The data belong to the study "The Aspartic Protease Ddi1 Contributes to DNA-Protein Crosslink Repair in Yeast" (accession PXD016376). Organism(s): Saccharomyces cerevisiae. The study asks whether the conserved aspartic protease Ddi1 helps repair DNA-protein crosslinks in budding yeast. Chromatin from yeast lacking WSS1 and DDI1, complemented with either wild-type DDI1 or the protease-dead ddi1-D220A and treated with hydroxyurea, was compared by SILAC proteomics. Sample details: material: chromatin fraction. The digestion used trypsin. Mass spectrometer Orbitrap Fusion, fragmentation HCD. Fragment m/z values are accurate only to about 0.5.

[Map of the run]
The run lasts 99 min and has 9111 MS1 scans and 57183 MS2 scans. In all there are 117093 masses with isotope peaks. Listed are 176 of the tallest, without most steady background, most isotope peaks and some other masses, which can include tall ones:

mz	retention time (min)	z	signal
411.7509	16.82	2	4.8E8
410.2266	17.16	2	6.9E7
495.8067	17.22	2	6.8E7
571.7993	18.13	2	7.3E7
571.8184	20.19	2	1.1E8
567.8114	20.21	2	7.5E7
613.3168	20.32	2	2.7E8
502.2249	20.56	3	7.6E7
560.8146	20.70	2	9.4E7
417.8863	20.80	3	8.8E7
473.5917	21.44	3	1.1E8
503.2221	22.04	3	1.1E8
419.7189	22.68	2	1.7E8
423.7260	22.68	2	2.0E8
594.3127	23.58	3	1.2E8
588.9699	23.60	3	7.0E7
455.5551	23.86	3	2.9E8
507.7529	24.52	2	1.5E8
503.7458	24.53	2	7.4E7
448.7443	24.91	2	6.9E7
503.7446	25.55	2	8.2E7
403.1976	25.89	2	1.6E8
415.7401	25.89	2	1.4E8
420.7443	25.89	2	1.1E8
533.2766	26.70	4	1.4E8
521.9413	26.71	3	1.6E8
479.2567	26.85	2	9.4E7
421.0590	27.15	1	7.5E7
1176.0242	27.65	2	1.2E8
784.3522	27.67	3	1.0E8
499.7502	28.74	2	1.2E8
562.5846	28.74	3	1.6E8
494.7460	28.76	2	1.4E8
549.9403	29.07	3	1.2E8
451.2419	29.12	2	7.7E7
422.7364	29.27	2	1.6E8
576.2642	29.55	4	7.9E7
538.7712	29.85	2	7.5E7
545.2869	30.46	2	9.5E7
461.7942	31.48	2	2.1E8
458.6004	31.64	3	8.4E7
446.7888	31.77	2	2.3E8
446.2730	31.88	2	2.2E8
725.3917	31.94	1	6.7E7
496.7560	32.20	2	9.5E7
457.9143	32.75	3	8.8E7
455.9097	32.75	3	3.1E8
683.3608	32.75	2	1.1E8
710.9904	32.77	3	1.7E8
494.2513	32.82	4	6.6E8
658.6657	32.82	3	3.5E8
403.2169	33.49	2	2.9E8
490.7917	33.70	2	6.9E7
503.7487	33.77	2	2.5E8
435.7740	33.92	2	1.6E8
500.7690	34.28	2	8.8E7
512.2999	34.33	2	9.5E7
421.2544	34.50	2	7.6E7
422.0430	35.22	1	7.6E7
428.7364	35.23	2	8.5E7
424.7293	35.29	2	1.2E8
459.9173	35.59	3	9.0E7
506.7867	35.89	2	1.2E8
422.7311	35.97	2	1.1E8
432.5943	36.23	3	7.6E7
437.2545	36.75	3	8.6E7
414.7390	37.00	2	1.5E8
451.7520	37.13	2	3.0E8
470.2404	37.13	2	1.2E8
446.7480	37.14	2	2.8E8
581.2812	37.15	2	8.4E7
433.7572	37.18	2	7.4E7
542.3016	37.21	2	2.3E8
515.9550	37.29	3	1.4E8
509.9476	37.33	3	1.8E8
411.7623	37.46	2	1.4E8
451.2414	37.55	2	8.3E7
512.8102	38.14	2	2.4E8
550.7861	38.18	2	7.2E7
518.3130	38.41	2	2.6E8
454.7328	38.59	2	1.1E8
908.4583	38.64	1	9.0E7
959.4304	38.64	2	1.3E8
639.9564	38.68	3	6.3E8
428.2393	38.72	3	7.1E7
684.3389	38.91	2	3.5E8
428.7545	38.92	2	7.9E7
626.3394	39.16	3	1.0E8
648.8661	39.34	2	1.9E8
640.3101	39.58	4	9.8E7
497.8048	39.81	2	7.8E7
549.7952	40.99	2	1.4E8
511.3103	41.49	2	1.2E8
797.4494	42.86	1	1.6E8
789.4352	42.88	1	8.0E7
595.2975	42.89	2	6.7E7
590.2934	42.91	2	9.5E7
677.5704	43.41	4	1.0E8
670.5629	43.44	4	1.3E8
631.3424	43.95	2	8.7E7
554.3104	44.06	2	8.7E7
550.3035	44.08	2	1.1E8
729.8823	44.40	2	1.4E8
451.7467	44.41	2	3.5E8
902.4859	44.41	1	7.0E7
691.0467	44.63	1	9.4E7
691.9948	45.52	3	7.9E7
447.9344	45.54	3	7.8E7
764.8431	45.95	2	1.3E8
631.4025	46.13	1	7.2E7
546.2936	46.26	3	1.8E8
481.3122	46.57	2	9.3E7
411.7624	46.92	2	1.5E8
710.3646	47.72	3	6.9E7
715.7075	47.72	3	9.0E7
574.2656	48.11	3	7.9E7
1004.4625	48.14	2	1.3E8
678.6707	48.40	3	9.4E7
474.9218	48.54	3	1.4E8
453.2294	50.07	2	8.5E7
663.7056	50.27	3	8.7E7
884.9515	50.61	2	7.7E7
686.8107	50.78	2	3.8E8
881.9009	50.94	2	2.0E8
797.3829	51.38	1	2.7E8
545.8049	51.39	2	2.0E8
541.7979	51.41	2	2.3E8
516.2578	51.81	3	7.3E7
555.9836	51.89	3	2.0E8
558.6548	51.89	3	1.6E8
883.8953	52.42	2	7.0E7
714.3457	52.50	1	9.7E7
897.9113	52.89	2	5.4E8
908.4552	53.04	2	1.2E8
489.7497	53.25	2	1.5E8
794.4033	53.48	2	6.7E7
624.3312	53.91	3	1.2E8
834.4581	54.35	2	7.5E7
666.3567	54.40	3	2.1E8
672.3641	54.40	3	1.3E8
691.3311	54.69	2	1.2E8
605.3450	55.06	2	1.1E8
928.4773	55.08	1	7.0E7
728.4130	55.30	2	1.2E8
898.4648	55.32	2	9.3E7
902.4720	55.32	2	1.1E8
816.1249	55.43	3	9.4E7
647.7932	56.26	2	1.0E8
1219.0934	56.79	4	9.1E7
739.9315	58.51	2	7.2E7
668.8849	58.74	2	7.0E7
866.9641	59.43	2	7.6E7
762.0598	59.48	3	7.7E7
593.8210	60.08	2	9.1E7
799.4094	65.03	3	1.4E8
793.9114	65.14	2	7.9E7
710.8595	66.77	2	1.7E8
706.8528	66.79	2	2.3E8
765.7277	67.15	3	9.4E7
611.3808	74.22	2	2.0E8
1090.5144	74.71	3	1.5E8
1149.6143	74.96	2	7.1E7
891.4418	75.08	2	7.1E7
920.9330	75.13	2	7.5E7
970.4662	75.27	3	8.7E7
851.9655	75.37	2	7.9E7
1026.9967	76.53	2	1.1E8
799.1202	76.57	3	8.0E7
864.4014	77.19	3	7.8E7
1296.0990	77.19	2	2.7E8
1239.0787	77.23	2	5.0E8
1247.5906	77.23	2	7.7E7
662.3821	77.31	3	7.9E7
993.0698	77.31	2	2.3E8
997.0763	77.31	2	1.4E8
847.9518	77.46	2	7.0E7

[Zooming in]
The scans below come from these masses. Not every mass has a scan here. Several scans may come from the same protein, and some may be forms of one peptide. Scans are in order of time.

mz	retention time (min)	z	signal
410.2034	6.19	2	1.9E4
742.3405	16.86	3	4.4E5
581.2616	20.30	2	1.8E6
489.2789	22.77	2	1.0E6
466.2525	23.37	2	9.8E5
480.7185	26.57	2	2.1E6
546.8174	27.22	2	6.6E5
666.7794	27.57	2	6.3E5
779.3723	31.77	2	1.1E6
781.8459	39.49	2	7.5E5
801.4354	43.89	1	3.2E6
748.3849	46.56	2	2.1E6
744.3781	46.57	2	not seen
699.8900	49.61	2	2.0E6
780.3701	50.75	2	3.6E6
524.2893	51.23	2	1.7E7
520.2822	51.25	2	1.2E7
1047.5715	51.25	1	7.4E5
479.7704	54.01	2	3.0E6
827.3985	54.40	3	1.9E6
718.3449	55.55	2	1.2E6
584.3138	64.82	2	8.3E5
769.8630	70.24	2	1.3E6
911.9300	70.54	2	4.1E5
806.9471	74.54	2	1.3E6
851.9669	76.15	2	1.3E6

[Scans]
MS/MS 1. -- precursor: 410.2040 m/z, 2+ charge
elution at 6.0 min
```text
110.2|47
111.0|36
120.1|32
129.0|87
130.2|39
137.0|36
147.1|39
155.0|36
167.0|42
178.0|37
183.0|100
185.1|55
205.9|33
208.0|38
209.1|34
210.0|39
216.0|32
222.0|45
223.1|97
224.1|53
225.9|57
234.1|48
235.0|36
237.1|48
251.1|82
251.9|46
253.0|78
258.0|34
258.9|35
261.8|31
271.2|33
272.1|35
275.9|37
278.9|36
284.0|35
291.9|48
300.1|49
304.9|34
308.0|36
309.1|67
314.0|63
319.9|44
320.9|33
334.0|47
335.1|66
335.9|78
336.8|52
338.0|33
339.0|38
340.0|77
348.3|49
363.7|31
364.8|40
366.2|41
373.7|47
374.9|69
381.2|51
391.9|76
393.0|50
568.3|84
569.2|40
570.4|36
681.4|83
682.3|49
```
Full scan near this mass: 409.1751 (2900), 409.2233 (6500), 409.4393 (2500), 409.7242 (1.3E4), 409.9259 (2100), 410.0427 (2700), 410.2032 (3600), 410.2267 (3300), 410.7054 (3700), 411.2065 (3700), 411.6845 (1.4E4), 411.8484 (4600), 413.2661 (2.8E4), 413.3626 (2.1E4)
Labelled peaks: 147.1 (y1), 234.1 (y2), 381.2 (y3), 340.0 (b3), 110.2 (imm(H)), 120.1 (imm(F))
Peptide candidates:
1. SDHVFSK (90%)
From: Ribosome assembly protein 3 (RSA3, Q05942)

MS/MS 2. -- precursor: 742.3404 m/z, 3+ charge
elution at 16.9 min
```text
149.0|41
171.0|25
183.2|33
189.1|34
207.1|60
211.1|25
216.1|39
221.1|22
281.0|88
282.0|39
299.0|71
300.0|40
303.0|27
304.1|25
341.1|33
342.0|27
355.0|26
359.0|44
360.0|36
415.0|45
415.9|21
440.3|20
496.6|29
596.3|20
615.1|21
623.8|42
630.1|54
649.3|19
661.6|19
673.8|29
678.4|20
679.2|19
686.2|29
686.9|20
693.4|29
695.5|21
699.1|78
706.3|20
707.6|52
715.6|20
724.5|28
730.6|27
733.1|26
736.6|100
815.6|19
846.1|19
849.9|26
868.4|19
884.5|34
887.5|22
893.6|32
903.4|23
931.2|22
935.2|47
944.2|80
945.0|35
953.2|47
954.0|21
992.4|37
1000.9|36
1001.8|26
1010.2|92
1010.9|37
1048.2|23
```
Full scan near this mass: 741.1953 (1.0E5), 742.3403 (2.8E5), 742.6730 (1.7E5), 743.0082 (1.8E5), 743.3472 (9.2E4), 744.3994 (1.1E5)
Labelled peaks: 207.1 (y2), 596.3 (y6), 211.1 (b2), 706.3 (b7), 686.2 (b14(2+)), 815.6 (b17(2+)), 953.2 (b20(2+)), 1010.2 (b21(2+)), 673.8 (b21(3+)), 707.6 (b22(3+)), 303.0 (y3-18), 903.4 (b9-18), 849.9 (b18-18(2+)), 183.2 (a2), 678.4 (a7), 496.6 (y10(2+) or b10(2+)), 992.4 (y10 or b10)
Peptide candidates:
1. LPSSSPHSQAPSGHTASSSTNTS (80%)
From: E3 ubiquitin-protein ligase RSP5 (RSP5, P39940), if the peptide is right

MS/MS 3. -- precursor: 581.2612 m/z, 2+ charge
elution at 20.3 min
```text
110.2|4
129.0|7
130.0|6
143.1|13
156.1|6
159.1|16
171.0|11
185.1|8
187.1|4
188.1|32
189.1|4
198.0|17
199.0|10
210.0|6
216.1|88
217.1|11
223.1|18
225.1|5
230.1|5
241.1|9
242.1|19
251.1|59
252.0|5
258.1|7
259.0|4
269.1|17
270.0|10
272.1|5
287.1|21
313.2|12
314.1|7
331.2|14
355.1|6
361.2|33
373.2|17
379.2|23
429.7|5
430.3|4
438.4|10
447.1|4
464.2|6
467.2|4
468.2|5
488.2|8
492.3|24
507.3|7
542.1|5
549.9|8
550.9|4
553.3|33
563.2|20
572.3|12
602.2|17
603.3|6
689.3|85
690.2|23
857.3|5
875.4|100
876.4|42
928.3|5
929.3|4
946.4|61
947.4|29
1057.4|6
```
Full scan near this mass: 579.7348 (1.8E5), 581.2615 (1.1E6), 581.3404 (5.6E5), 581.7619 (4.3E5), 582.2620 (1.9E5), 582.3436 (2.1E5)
Labelled peaks: 185.1 (y1), 272.1 (y2), 373.2 (y3), 488.2 (y4), 602.2 (y5), 689.3 (y6), 875.4 (y7), 438.4 (y7(2+)), 946.4 (y8), 216.1 (b2), 287.1 (b3), 355.1 (y3-18), 857.3 (y7-18), 928.3 (y8-18), 198.0 (b2-18), 269.1 (b3-18), 542.1 (b5-18), 188.1 (a2), 572.3 (precursor-18(2+)), 159.1 (imm(W)), 603.3 (y5 13C), 690.2 (y6 13C), 876.4 (y7 13C), 947.4 (y8 13C)
Peptide candidates:
1. NTAWSNDTSR[+10.0083] (99%)
From: Protein PXR1 (PXR1, P53335)

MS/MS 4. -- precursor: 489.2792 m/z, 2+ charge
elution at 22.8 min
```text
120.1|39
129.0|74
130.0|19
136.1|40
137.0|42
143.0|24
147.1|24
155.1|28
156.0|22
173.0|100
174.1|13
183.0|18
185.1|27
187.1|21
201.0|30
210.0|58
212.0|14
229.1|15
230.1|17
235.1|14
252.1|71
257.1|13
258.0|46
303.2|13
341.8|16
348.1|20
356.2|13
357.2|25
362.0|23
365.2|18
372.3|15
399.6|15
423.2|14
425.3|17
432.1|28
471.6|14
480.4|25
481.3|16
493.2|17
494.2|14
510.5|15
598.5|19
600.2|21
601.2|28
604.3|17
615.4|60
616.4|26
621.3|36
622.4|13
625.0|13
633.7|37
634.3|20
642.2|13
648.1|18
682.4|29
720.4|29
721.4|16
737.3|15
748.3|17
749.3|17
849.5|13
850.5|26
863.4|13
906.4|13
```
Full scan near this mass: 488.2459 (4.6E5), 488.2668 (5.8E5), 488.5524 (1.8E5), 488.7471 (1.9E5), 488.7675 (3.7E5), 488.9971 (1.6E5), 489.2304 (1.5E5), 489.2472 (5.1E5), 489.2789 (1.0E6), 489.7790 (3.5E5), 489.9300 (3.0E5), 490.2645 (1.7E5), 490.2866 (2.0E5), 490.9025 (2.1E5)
Labelled peaks: 155.1 (y1), 252.1 (y2), 365.2 (y3), 493.2 (y4), 621.3 (y5), 720.4 (y6), 849.5 (y7), 425.3 (y7(2+)), 906.4 (y8), 129.0 (b2), 258.0 (b3), 357.2 (b4), 137.0 (y1-18), 235.1 (y2-17), 604.3 (y5-17), 230.1 (a3), 480.4 (precursor-18(2+)), 622.4 (y5 13C), 721.4 (y6 13C)
Peptide candidates:
1. AGEVQQLPK[+8.0142] (99%)
From: E3 ubiquitin-protein ligase RSP5 (RSP5, P39940)

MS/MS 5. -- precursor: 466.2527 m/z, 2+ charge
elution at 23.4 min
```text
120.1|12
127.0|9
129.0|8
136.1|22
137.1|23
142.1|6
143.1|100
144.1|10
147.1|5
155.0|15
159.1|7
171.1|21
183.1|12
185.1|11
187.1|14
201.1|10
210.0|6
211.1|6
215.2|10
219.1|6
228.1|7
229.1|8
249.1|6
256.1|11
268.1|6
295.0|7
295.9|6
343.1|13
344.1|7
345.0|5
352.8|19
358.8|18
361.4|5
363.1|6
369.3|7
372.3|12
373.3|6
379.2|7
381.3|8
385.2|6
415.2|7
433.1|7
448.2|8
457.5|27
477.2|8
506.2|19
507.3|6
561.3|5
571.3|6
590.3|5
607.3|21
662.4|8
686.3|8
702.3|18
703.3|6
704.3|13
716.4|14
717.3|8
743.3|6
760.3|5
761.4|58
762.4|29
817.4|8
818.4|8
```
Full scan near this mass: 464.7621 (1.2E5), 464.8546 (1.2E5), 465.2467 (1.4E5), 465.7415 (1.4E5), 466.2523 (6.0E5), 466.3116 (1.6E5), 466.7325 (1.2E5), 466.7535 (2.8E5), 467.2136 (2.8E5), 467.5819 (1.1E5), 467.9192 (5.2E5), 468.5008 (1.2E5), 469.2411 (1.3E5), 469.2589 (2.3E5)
Labelled peaks: 155.0 (y1), 256.1 (y2), 343.1 (y3), 506.2 (y4), 607.3 (y5), 704.3 (y6), 352.8 (y6(2+)), 761.4 (y7), 381.3 (y7(2+)), 171.1 (b2), 228.1 (b3), 137.1 (y1-18), 590.3 (y5-17), 686.3 (y6-18), 743.3 (y7-18), 210.0 (b3-18), 571.3 (b6-18), 143.1 (a2), 457.5 (precursor-18(2+)), 136.1 (imm(Y)), 507.3 (y4 13C), 762.4 (y7 13C)
Peptide candidates:
1. GIGPTYSTK[+8.0142] (99%)
From: Adenylosuccinate synthetase (ADE12, P80210)

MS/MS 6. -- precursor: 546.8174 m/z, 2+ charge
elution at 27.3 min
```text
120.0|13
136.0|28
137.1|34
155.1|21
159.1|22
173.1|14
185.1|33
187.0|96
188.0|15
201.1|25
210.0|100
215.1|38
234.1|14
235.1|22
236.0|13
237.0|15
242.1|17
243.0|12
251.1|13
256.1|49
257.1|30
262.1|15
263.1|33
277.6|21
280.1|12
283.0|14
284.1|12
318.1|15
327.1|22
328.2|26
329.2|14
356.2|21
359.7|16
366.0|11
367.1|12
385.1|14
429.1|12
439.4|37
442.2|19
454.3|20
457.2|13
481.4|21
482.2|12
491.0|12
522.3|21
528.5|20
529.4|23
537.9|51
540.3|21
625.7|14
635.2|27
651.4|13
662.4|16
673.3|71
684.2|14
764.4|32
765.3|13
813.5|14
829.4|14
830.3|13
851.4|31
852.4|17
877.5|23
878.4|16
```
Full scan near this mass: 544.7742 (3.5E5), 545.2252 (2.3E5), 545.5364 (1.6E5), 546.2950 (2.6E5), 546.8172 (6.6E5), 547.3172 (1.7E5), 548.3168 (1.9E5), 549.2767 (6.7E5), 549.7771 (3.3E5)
Labelled peaks: 185.1 (y1), 242.1 (y2), 442.2 (y4), 684.2 (y6), 813.5 (y7), 280.1 (b2), 522.3 (b4), 651.4 (b5), 764.4 (b6), 851.4 (b7), 262.1 (b2-18), 263.1 (b2-17), 537.9 (precursor-18(2+)), 765.3 (b6 13C), 852.4 (b7 13C)
Peptide candidates:
1. LR[+10.0083]ELELSGR[+10.0083] (99%)
From: Adenylosuccinate synthetase (ADE12, P80210)

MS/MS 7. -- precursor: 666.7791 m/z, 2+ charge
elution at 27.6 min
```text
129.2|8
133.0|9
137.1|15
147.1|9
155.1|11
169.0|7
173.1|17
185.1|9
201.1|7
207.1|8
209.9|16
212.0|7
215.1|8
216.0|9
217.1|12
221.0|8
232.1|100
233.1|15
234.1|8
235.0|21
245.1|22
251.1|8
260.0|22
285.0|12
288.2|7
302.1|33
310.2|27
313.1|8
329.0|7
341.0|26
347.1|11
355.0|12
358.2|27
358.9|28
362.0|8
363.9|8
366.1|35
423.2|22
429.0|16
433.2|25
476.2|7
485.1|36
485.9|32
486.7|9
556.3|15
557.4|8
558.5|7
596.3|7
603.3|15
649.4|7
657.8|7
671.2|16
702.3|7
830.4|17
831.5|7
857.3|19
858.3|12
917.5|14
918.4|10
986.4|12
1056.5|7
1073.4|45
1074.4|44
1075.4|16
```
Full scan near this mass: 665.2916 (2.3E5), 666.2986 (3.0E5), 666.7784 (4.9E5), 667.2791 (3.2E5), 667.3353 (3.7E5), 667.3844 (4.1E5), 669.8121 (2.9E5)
Labelled peaks: 185.1 (y1), 313.1 (y2), 556.3 (y4), 671.2 (y5), 857.3 (y6), 986.4 (y7), 1073.4 (y8), 260.0 (b2), 347.1 (b3), 476.2 (b4), 1056.5 (y8-17), 329.0 (b3-18), 133.0 (a1), 232.1 (a2), 657.8 (precursor-18(2+)), 858.3 (y6 13C)
Peptide candidates:
1. C[+57.0215]VSEWDNEQR[+10.0083] (99%)
From: E3 ubiquitin-protein ligase RSP5 (RSP5, P39940)

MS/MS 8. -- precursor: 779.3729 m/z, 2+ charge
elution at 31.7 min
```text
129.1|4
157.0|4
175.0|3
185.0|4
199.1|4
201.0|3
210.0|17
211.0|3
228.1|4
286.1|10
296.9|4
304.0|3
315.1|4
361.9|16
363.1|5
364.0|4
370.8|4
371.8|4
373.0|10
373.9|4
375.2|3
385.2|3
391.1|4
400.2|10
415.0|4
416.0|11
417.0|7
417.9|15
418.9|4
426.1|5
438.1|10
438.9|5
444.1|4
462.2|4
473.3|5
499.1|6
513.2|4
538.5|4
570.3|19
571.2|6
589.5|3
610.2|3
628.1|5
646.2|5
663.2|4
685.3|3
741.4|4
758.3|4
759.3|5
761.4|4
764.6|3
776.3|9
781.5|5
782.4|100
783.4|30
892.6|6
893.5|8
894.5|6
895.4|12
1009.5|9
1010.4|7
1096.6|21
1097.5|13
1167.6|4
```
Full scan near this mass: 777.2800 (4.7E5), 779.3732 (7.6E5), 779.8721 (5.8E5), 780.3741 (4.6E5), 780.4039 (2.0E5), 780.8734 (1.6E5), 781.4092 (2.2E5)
Labelled peaks: 185.0 (y1), 400.2 (y3), 499.1 (y4), 570.3 (y5), 685.3 (y6), 782.4 (y7), 895.4 (y8), 1009.5 (y9), 1096.6 (y10), 1167.6 (y11), 175.0 (b2), 304.0 (b3), 391.1 (b4), 462.2 (b5), 663.2 (b7), 776.3 (b8), 157.0 (b2-18), 373.0 (b4-18), 444.1 (b5-18), 646.2 (b7-17), 758.3 (b8-18), 759.3 (b8-17), 286.1 (b3-18 or y2), 571.2 (y5 13C), 783.4 (y7 13C), 1010.4 (y9 13C), 1097.5 (y10 13C)
Peptide candidates:
1. SSESASNIPDAVNTR[+10.0083] (99%)
From: Protein PXR1 (PXR1, P53335)

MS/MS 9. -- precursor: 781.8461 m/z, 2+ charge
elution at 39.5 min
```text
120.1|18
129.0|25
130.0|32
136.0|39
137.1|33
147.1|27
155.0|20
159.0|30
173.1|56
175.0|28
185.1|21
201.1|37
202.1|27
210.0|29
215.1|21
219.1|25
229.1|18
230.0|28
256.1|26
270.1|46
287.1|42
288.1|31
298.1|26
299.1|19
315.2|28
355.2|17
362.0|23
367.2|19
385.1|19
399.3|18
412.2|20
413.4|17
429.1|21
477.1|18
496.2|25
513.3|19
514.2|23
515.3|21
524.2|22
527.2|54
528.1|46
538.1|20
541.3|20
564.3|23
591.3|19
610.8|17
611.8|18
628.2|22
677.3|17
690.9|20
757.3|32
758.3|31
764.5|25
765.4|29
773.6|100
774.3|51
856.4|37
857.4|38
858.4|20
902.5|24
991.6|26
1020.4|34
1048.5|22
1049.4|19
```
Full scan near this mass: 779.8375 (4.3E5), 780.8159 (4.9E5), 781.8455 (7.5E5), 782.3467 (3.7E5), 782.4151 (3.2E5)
Labelled peaks: 155.0 (y1), 256.1 (y2), 385.1 (y3), 513.3 (y4), 628.2 (y5), 757.3 (y6), 856.4 (y7), 315.2 (b2), 429.1 (b3), 367.2 (y3-18), 496.2 (y4-17), 298.1 (b2-17), 412.2 (b3-17), 527.2 (b4-17), 287.1 (a2), 136.0 (imm(Y)), 159.0 (imm(W))
Peptide candidates:
1. QWNDYVEDQETK[+8.0142] (99%)
From: Uncharacterized protein YCR016W (YCR016W, P25617)

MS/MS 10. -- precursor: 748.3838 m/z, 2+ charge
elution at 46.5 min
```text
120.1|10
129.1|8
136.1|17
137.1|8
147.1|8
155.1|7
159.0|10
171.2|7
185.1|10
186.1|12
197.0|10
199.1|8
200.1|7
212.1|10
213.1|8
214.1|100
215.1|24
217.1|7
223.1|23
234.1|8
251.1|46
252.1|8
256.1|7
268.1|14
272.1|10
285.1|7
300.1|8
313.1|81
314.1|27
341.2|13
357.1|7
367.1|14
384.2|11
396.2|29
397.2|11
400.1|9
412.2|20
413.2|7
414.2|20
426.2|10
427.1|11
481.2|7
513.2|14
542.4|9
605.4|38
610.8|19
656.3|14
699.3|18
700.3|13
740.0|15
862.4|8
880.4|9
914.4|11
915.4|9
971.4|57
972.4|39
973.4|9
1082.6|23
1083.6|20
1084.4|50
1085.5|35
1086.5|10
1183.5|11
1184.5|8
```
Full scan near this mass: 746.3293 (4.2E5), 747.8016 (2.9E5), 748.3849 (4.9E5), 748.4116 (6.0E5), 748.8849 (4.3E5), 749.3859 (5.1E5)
Labelled peaks: 155.1 (y1), 212.1 (y2), 341.2 (y3), 513.2 (y5), 699.3 (y6), 414.2 (y7(2+)), 914.4 (y8), 971.4 (y9), 1084.4 (y10), 1183.5 (y11), 214.1 (b2), 313.1 (b3), 412.2 (b4), 197.0 (b2-17), 186.1 (a2), 285.1 (a3), 384.2 (a4), 159.0 (imm(W)), 413.2 (b4 13C), 972.4 (y9 13C), 1085.5 (y10 13C), 1184.5 (y11 13C)
Peptide candidates:
1. VNVVLGSQWGDEGK[+8.0142] (99%)
From: Adenylosuccinate synthetase (ADE12, P80210)

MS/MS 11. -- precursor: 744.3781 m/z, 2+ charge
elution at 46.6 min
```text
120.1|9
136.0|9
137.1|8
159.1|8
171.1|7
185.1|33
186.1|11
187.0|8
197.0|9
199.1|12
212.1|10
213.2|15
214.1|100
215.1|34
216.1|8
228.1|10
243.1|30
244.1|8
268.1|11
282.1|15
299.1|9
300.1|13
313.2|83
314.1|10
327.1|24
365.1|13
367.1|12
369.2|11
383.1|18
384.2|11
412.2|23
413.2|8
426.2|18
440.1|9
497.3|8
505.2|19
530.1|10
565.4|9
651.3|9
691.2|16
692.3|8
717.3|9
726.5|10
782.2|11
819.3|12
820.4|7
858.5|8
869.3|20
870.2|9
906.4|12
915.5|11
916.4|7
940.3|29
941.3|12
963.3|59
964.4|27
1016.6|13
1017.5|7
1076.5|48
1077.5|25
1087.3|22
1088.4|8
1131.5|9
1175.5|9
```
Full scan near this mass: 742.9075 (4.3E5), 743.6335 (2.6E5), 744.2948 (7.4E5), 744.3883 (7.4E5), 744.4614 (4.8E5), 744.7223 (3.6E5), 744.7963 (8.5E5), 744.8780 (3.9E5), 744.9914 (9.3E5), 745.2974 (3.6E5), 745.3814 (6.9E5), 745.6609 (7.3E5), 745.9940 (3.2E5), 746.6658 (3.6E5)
Against scan 10, the neutral mass is about 8.01 Da lighter. The peaks in common include that scan's b2, b3 and b4. Moved by the same mass: that scan's y5 to 505.2, y6 to 691.2, y8 to 906.4, y9 to 963.3, y10 to 1076.5.
Labelled peaks: 505.2 (y5), 691.2 (y6), 819.3 (y7), 906.4 (y8), 963.3 (y9), 1076.5 (y10), 1175.5 (y11), 214.1 (b2), 313.2 (b3), 412.2 (b4), 197.0 (b2-17), 565.4 (b6-17), 651.3 (b7-18), 497.3 (a5), 159.1 (imm(W)), 413.2 (b4 13C), 692.3 (y6 13C), 820.4 (y7 13C), 964.4 (y9 13C), 1077.5 (y10 13C)
Peptide candidates:
1. VNVVLGSQWGDEGK (99%)
From: Adenylosuccinate synthetase (ADE12, P80210)

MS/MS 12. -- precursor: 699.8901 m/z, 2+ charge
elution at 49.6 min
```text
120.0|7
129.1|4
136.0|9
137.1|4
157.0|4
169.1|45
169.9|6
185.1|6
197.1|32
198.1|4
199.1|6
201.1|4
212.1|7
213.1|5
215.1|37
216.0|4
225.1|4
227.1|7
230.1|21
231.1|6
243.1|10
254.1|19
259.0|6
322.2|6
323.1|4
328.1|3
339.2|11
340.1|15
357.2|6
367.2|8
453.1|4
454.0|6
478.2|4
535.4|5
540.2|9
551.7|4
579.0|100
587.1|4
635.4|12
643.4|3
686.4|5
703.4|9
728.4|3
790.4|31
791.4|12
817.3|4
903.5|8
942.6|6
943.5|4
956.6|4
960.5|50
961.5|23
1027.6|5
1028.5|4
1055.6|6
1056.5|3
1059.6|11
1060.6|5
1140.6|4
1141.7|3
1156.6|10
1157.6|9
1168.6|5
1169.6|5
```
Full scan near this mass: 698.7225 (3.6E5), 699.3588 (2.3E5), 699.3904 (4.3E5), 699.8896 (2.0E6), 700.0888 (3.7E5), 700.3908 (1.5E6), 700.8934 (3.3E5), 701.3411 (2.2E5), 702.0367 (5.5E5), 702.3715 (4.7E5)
Labelled peaks: 212.1 (y2), 540.2 (y5), 703.4 (y6), 790.4 (y7), 903.5 (y8), 960.5 (y9), 1059.6 (y10), 1156.6 (y11), 579.0 (y11(2+)), 635.4 (y12(2+)), 243.1 (b2), 686.4 (y6-17), 942.6 (y9-18), 225.1 (b2-18), 478.2 (b5-18), 215.1 (a2), 340.1 (y3 or b3), 136.0 (imm(Y)), 791.4 (y7 13C), 961.5 (y9 13C), 1060.6 (y10 13C), 1157.6 (y11 13C)
Peptide candidates:
1. EIPVGISYSIQGK[+8.0142] (99%)
From: Adenylosuccinate synthetase (ADE12, P80210)

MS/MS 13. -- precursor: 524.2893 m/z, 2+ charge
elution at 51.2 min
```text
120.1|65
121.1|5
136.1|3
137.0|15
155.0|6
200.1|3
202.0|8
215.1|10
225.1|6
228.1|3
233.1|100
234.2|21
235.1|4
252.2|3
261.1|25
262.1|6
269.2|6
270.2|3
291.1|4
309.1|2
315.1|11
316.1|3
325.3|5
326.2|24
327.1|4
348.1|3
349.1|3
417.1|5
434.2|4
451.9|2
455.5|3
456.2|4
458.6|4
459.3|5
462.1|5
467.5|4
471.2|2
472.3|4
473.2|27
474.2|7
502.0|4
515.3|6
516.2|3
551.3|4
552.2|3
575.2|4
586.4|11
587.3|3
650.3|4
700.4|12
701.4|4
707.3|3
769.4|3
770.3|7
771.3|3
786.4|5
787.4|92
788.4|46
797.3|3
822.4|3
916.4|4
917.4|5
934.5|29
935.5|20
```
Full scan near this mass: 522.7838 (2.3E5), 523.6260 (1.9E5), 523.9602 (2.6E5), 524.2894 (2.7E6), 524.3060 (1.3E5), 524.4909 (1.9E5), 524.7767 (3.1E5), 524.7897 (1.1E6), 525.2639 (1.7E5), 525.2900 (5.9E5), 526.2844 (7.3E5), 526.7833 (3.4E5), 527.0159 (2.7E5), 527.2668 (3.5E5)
Labelled peaks: 155.0 (y1), 269.2 (y2), 326.2 (y3), 473.2 (y4), 586.4 (y5), 700.4 (y6), 787.4 (y7), 934.5 (y8), 261.1 (b2), 348.1 (b3), 462.1 (b4), 575.2 (b5), 137.0 (y1-18), 252.2 (y2-17), 309.1 (y3-17), 456.2 (y4-17), 769.4 (y7-18), 770.3 (y7-17), 916.4 (y8-18), 917.4 (y8-17), 233.1 (a2), 434.2 (a4), 120.1 (imm(F)), 474.2 (y4 13C), 587.3 (y5 13C), 701.4 (y6 13C), 771.3 (y7-17 13C), 788.4 (y7 13C), 935.5 (y8 13C)
Peptide candidates:
1. LFSNLFGNK[+8.0142] (99%)
From: ADP-ribosylation factor 1 (ARF1, P11076) (or a close relative)

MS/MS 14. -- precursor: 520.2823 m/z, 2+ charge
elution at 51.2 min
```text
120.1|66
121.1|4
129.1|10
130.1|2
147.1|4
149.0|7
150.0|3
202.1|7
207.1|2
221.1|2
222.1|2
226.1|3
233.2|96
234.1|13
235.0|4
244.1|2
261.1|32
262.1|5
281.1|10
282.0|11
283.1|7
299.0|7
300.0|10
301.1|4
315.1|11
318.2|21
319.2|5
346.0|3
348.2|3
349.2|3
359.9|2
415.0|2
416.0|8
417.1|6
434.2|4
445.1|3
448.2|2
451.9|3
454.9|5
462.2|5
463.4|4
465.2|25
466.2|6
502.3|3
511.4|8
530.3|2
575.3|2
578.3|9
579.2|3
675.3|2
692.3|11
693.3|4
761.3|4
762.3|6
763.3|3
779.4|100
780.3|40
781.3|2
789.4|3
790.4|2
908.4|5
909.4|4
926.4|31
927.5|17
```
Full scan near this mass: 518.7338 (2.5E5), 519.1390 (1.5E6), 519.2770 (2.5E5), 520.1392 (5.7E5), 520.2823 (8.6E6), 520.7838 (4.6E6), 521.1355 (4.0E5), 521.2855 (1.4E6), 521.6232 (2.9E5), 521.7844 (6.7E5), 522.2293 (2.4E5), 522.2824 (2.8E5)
Relative to scan 13, the neutral mass is about 8.01 Da lighter. The peaks in common include that scan's b3, b4 and b5. Moved by the same mass: that scan's y1 to 147.1, y3 to 318.2, y4 to 465.2, y5 to 578.3, y6 to 692.3.
Labelled peaks: 147.1 (y1), 318.2 (y3), 465.2 (y4), 578.3 (y5), 692.3 (y6), 779.4 (y7), 926.4 (y8), 348.2 (b3), 462.2 (b4), 575.3 (b5), 129.1 (y1-18), 448.2 (y4-17), 675.3 (y6-17), 908.4 (y8-18), 445.1 (b4-17), 434.2 (a4), 233.2 (a2 or y4(2+)), 261.1 (y2 or b2), 120.1 (imm(F)), 466.2 (y4 13C), 579.2 (y5 13C), 693.3 (y6 13C), 780.3 (y7 13C), 927.5 (y8 13C)
Peptide candidates:
1. LFSNLFGNK (99%)
From: ADP-ribosylation factor 1 (ARF1, P11076) (or a close relative)

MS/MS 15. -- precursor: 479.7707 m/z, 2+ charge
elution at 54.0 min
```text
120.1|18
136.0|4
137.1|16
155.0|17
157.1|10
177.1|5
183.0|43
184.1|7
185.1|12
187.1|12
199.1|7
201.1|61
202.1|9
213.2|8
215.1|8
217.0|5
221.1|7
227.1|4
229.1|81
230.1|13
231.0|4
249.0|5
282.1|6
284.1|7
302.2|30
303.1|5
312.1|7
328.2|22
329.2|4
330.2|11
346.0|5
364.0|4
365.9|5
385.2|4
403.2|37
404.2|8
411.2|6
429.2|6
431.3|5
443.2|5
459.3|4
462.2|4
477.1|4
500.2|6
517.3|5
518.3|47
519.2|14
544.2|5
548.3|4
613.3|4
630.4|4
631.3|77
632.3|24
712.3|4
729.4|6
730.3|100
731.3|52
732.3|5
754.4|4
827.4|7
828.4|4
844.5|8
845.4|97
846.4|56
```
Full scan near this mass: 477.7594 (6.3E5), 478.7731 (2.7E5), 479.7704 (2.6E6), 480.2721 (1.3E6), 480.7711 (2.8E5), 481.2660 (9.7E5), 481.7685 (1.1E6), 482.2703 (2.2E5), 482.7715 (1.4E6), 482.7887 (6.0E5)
Labelled peaks: 155.0 (y1), 302.2 (y2), 403.2 (y3), 518.3 (y4), 631.3 (y5), 730.3 (y6), 845.4 (y7), 229.1 (b2), 328.2 (b3), 137.1 (y1-18), 284.1 (y2-18), 385.2 (y3-18), 500.2 (y4-18), 613.3 (y5-18), 712.3 (y6-18), 827.4 (y7-18), 201.1 (a2), 120.1 (imm(F)), 404.2 (y3 13C), 519.2 (y4 13C), 632.3 (y5 13C), 731.3 (y6 13C), 846.4 (y7 13C)
Peptide candidates:
1. LDVLDTFK[+8.0142] (99%)
From: Adenylosuccinate synthetase (ADE12, P80210)

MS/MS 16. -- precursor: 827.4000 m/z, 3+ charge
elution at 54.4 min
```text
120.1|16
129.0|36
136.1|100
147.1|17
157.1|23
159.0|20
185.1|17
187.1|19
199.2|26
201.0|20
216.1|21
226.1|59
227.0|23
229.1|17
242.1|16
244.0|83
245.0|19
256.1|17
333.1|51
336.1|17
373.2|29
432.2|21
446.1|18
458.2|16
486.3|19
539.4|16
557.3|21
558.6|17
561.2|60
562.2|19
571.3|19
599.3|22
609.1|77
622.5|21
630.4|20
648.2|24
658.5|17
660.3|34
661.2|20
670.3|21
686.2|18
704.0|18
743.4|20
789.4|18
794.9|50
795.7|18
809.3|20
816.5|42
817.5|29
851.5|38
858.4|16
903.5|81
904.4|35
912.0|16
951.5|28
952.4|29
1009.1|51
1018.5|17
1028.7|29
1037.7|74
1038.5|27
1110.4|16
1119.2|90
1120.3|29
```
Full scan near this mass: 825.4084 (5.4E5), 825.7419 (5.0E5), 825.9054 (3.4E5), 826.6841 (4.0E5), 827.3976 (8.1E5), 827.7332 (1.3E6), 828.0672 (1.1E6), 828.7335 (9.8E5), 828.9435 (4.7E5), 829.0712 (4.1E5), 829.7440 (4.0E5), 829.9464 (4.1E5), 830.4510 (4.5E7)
Labelled peaks: 147.1 (y1), 333.1 (y2), 432.2 (y3), 561.2 (y4), 660.3 (y5), 816.5 (y7), 903.5 (y8), 609.1 (y11(2+)), 794.9 (y14(2+)), 851.5 (y15(2+)), 1009.1 (y18(2+)), 1037.7 (y19(2+)), 1119.2 (y20(2+)), 244.0 (b2), 789.4 (b14(2+)), 129.0 (y1-18), 226.1 (b2-18), 446.1 (b4-18), 648.2 (b6-18), 216.1 (a2), 951.5 (y17(2+) or b18-18(2+)), 136.1 (imm(Y)), 159.0 (imm(W)), 562.2 (y4 13C), 904.4 (y8 13C)
Peptide candidates:
1. ENYGDSLIKDEPSESGVVEVWK (99%)
From: Uncharacterized protein YCR016W (YCR016W, P25617)

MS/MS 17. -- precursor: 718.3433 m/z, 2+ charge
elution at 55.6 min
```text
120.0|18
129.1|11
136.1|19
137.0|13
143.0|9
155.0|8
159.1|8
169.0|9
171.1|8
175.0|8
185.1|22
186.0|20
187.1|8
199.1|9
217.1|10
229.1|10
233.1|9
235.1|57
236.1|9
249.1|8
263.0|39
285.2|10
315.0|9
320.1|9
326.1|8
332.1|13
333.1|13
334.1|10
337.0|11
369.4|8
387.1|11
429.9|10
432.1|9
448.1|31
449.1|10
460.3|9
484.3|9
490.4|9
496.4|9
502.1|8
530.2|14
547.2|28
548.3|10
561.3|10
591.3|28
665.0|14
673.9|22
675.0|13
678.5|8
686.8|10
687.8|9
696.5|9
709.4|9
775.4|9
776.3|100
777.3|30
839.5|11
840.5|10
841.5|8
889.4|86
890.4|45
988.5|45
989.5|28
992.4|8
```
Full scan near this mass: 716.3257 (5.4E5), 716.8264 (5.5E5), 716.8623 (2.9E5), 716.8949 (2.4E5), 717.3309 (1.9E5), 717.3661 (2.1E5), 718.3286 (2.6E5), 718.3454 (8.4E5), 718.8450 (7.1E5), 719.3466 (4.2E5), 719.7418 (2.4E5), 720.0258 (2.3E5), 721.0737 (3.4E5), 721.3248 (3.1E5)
Labelled peaks: 185.1 (y1), 387.1 (y3), 591.3 (y5), 776.3 (y7), 889.4 (y8), 988.5 (y9), 263.0 (b2), 320.1 (b3), 448.1 (b4), 547.2 (b5), 530.2 (b5-17), 235.1 (a2), 709.4 (precursor-18(2+)), 120.0 (imm(F)), 449.1 (b4 13C), 548.3 (b5 13C), 777.3 (y7 13C), 890.4 (y8 13C), 989.5 (y9 13C)
Peptide candidates:
1. DFGQVIGQGFSDR[+10.0083] (99%)
From: Mannan polymerase I complex VAN1 subunit (VAN1, P23642)

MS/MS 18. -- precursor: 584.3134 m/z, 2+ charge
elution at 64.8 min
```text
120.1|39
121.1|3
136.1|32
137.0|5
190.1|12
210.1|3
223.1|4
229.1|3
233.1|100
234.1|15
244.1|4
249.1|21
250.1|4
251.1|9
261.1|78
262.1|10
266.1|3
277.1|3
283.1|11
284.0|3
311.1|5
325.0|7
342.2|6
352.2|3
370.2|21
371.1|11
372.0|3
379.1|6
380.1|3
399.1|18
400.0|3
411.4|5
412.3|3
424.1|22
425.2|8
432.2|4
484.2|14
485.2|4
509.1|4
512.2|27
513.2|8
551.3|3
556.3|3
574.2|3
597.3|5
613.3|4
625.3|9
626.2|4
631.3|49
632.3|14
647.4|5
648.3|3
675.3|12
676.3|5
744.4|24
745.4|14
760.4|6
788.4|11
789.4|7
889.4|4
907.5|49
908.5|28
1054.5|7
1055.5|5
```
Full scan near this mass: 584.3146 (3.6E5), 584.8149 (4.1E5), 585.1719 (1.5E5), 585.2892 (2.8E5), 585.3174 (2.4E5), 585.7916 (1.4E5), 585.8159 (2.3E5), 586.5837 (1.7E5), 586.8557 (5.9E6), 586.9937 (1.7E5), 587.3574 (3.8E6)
Labelled peaks: 233.1 (y2), 370.2 (y3), 574.2 (y5), 631.3 (y6), 744.4 (y7), 907.5 (y8), 1054.5 (y9), 261.1 (b2), 424.1 (b3), 352.2 (y3-18), 556.3 (y5-18), 613.3 (y6-18), 889.4 (y8-18), 244.1 (b2-17), 136.1 (imm(Y)), 425.2 (b3 13C), 632.3 (y6 13C), 745.4 (y7 13C), 908.5 (y8 13C), 1055.5 (y9 13C)
Peptide candidates:
1. LFYIGGFHLT (99%)
From: Adenosine kinase (ADO1, P47143)

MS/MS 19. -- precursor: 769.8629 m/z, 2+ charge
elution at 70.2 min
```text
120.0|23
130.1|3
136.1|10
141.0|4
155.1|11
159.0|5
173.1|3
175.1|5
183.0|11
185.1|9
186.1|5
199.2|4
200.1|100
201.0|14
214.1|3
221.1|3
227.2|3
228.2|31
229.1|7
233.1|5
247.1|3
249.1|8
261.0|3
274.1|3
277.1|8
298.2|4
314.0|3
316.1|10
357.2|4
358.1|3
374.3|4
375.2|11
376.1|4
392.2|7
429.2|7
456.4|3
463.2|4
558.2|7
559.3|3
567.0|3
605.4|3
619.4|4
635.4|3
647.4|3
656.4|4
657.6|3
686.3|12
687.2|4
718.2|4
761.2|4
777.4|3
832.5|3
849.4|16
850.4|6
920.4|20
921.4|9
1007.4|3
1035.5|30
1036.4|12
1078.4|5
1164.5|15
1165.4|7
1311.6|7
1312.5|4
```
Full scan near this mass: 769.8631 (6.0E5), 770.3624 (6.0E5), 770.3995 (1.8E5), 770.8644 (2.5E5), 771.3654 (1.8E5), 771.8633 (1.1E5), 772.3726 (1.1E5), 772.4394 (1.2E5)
Labelled peaks: 185.1 (y1), 316.1 (y2), 429.2 (y3), 558.2 (y4), 686.3 (y5), 849.4 (y6), 920.4 (y7), 1035.5 (y8), 1164.5 (y9), 1311.6 (y10), 656.4 (y10(2+)), 228.2 (b2), 375.2 (b3), 619.4 (b5), 298.2 (y2-18), 357.2 (b3-18), 200.1 (a2), 120.0 (imm(F)), 136.1 (imm(Y)), 559.3 (y4 13C), 687.2 (y5 13C), 850.4 (y6 13C), 921.4 (y7 13C), 1036.4 (y8 13C), 1165.4 (y9 13C), 1312.5 (y10 13C)
Peptide candidates:
1. NIFEDAYQEIMR[+10.0083] (99%)
From: E3 ubiquitin-protein ligase RSP5 (RSP5, P39940)

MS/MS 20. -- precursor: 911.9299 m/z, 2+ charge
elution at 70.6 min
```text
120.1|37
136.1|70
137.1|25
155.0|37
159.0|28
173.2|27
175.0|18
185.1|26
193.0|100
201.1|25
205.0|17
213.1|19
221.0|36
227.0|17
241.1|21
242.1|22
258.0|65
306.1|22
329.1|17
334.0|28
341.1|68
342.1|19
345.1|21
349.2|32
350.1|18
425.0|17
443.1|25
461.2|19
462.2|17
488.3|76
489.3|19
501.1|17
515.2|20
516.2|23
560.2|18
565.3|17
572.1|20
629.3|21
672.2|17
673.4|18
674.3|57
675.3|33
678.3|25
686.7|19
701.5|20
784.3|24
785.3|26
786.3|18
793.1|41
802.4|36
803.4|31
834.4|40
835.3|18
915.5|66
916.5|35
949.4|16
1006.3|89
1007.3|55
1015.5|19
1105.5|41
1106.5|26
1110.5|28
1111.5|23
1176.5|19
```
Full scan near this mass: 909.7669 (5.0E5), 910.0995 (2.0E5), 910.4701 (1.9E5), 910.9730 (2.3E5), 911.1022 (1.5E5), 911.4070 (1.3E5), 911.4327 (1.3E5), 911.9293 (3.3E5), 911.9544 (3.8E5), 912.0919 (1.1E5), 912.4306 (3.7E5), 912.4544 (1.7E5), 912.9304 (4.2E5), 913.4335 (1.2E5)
Labelled peaks: 155.0 (y1), 341.1 (y2), 488.3 (y3), 674.3 (y4), 802.4 (y5), 915.5 (y6), 673.4 (y10(2+)), 221.0 (b2), 349.2 (b3), 565.3 (b5), 784.3 (y5-18), 785.3 (y5-17), 461.2 (b4-17), 193.0 (a2), 120.1 (imm(F)), 136.1 (imm(Y)), 159.0 (imm(W)), 489.3 (y3 13C), 916.5 (y6 13C)
Peptide candidates:
1. GYQESDEVIQWFWK[+8.0142] (99%)
From: E3 ubiquitin-protein ligase RSP5 (RSP5, P39940)

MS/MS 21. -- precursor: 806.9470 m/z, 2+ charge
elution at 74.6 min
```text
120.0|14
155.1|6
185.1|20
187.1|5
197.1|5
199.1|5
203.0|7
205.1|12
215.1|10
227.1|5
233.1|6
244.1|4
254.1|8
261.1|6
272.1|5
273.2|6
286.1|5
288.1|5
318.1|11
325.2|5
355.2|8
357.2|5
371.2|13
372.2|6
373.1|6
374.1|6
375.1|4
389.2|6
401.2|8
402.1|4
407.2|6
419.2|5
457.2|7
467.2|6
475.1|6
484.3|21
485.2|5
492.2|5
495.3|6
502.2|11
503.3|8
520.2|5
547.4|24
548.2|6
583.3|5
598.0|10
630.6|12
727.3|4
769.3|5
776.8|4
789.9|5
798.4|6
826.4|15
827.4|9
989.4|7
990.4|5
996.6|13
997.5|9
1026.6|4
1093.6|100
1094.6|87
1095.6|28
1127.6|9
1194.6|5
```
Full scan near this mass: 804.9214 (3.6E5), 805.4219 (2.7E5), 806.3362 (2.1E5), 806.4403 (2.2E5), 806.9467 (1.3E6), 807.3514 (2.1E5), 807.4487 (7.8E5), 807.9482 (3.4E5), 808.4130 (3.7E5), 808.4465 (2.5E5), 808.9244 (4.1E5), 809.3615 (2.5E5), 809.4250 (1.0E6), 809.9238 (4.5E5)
Labelled peaks: 185.1 (y1), 371.2 (y2), 484.3 (y3), 583.3 (y4), 826.4 (y6), 996.6 (y8), 1093.6 (y9), 547.4 (y9(2+)), 1194.6 (y10), 598.0 (y10(2+)), 205.1 (b2), 318.1 (b3), 419.2 (b4), 520.2 (b5), 467.2 (y3-17), 187.1 (b2-18), 401.2 (b4-18), 502.2 (b5-18), 492.2 (a5), 485.2 (y3 13C), 827.4 (y6 13C), 997.5 (y8 13C), 1094.6 (y9 13C)
Peptide candidates:
1. FGLTTPGLGWVLWR[+10.0083] (99%)
From: Glutamate decarboxylase (GAD1, Q04792)

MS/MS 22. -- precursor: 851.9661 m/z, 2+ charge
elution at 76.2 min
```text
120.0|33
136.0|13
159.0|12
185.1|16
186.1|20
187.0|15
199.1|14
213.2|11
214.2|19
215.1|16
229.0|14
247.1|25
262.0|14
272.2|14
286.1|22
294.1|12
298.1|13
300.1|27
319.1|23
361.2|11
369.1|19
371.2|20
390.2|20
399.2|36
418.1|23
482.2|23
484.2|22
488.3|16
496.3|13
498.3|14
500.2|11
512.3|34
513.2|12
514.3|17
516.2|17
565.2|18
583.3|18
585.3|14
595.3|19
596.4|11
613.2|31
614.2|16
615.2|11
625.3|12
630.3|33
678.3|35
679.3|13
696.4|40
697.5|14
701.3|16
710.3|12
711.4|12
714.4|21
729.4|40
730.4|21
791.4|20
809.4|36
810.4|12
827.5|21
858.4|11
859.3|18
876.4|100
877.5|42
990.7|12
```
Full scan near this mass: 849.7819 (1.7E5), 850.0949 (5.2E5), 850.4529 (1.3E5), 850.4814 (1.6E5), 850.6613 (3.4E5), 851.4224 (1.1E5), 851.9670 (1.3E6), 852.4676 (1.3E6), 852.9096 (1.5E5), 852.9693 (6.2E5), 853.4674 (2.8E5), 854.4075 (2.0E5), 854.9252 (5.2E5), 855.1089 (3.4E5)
Labelled peaks: 247.1 (y2), 361.2 (y3), 565.2 (y5), 678.3 (y6), 876.4 (y8), 300.1 (b3), 399.2 (b4), 512.3 (b5), 613.2 (b6), 714.4 (b7), 827.5 (b8), 229.0 (y2-18), 858.4 (y8-18), 859.3 (y8-17), 595.3 (b6-18), 696.4 (b7-18), 809.4 (b8-18), 272.2 (a3), 371.2 (a4), 484.2 (a5), 585.3 (a6), 120.0 (imm(F)), 513.2 (b5 13C), 614.2 (b6 13C), 679.3 (y6 13C), 697.5 (b7-18 13C), 810.4 (b8-18 13C), 877.5 (y8 13C)
Peptide candidates:
1. LGEVITTIPTIGFNVE (99%)
From: ADP-ribosylation factor 1 (ARF1, P11076) (or a close relative)

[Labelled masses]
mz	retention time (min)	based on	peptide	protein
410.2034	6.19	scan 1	SDHVFSK	RSA3
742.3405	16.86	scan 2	LPSSSPHSQAPSGHTASSSTNTS (uncertain)	RSP5, if the peptide is right
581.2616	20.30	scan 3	NTAWSNDTSR[+10.0083]	PXR1
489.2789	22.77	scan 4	AGEVQQLPK[+8.0142]	RSP5
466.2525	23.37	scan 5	GIGPTYSTK[+8.0142]	ADE12
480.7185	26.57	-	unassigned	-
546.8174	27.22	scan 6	LR[+10.0083]ELELSGR[+10.0083]	ADE12
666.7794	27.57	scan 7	C[+57.0215]VSEWDNEQR[+10.0083]	RSP5
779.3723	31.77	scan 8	SSESASNIPDAVNTR[+10.0083]	PXR1
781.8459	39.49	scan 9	QWNDYVEDQETK[+8.0142]	YCR016W
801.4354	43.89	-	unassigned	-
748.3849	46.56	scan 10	VNVVLGSQWGDEGK[+8.0142]	ADE12
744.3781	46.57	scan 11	VNVVLGSQWGDEGK	ADE12
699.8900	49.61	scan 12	EIPVGISYSIQGK[+8.0142]	ADE12
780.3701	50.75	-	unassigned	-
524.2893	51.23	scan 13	LFSNLFGNK[+8.0142]	ARF1 (or a close relative)
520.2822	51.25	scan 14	LFSNLFGNK	ARF1 (or a close relative)
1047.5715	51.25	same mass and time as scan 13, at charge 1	LFSNLFGNK[+8.0142]	ARF1 (or a close relative)
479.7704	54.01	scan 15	LDVLDTFK[+8.0142]	ADE12
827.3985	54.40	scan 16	ENYGDSLIKDEPSESGVVEVWK	YCR016W
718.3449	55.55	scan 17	DFGQVIGQGFSDR[+10.0083]	VAN1
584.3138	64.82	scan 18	LFYIGGFHLT	ADO1
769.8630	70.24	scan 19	NIFEDAYQEIMR[+10.0083]	RSP5
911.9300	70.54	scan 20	GYQESDEVIQWFWK[+8.0142]	RSP5
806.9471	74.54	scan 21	FGLTTPGLGWVLWR[+10.0083]	GAD1
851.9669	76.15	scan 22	LGEVITTIPTIGFNVE	ARF1 (or a close relative)

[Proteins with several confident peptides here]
- Scans 3 and 8: 2 peptides of Protein PXR1 (PXR1, P53335). These scans cover residues 18-27 and 227-241 of its 271 residues.
- Scans 4, 7, 19 and 20: 4 peptides of E3 ubiquitin-protein ligase RSP5 (RSP5, P39940). These scans cover residues 463-474, 707-730 and 765-773 of its 809 residues. Scan 2 may belong here too.
- Scans 5, 6, 10, 11, 12 and 15: 5 peptides of Adenylosuccinate synthetase (ADE12, P80210). These scans cover residues 2-15, 116-124, 137-145 and 338-358 of its 433 residues.
- Scans 9 and 16: 2 peptides of Uncharacterized protein YCR016W (YCR016W, P25617). These scans cover residues 128-149 and 201-212 of its 290 residues.
- Scans 13, 14 and 22: 2 peptides of ADP-ribosylation factor 1 (ARF1, P11076). These scans cover residues 8-16 and 39-54 of its 181 residues. Each could also come from a close relative.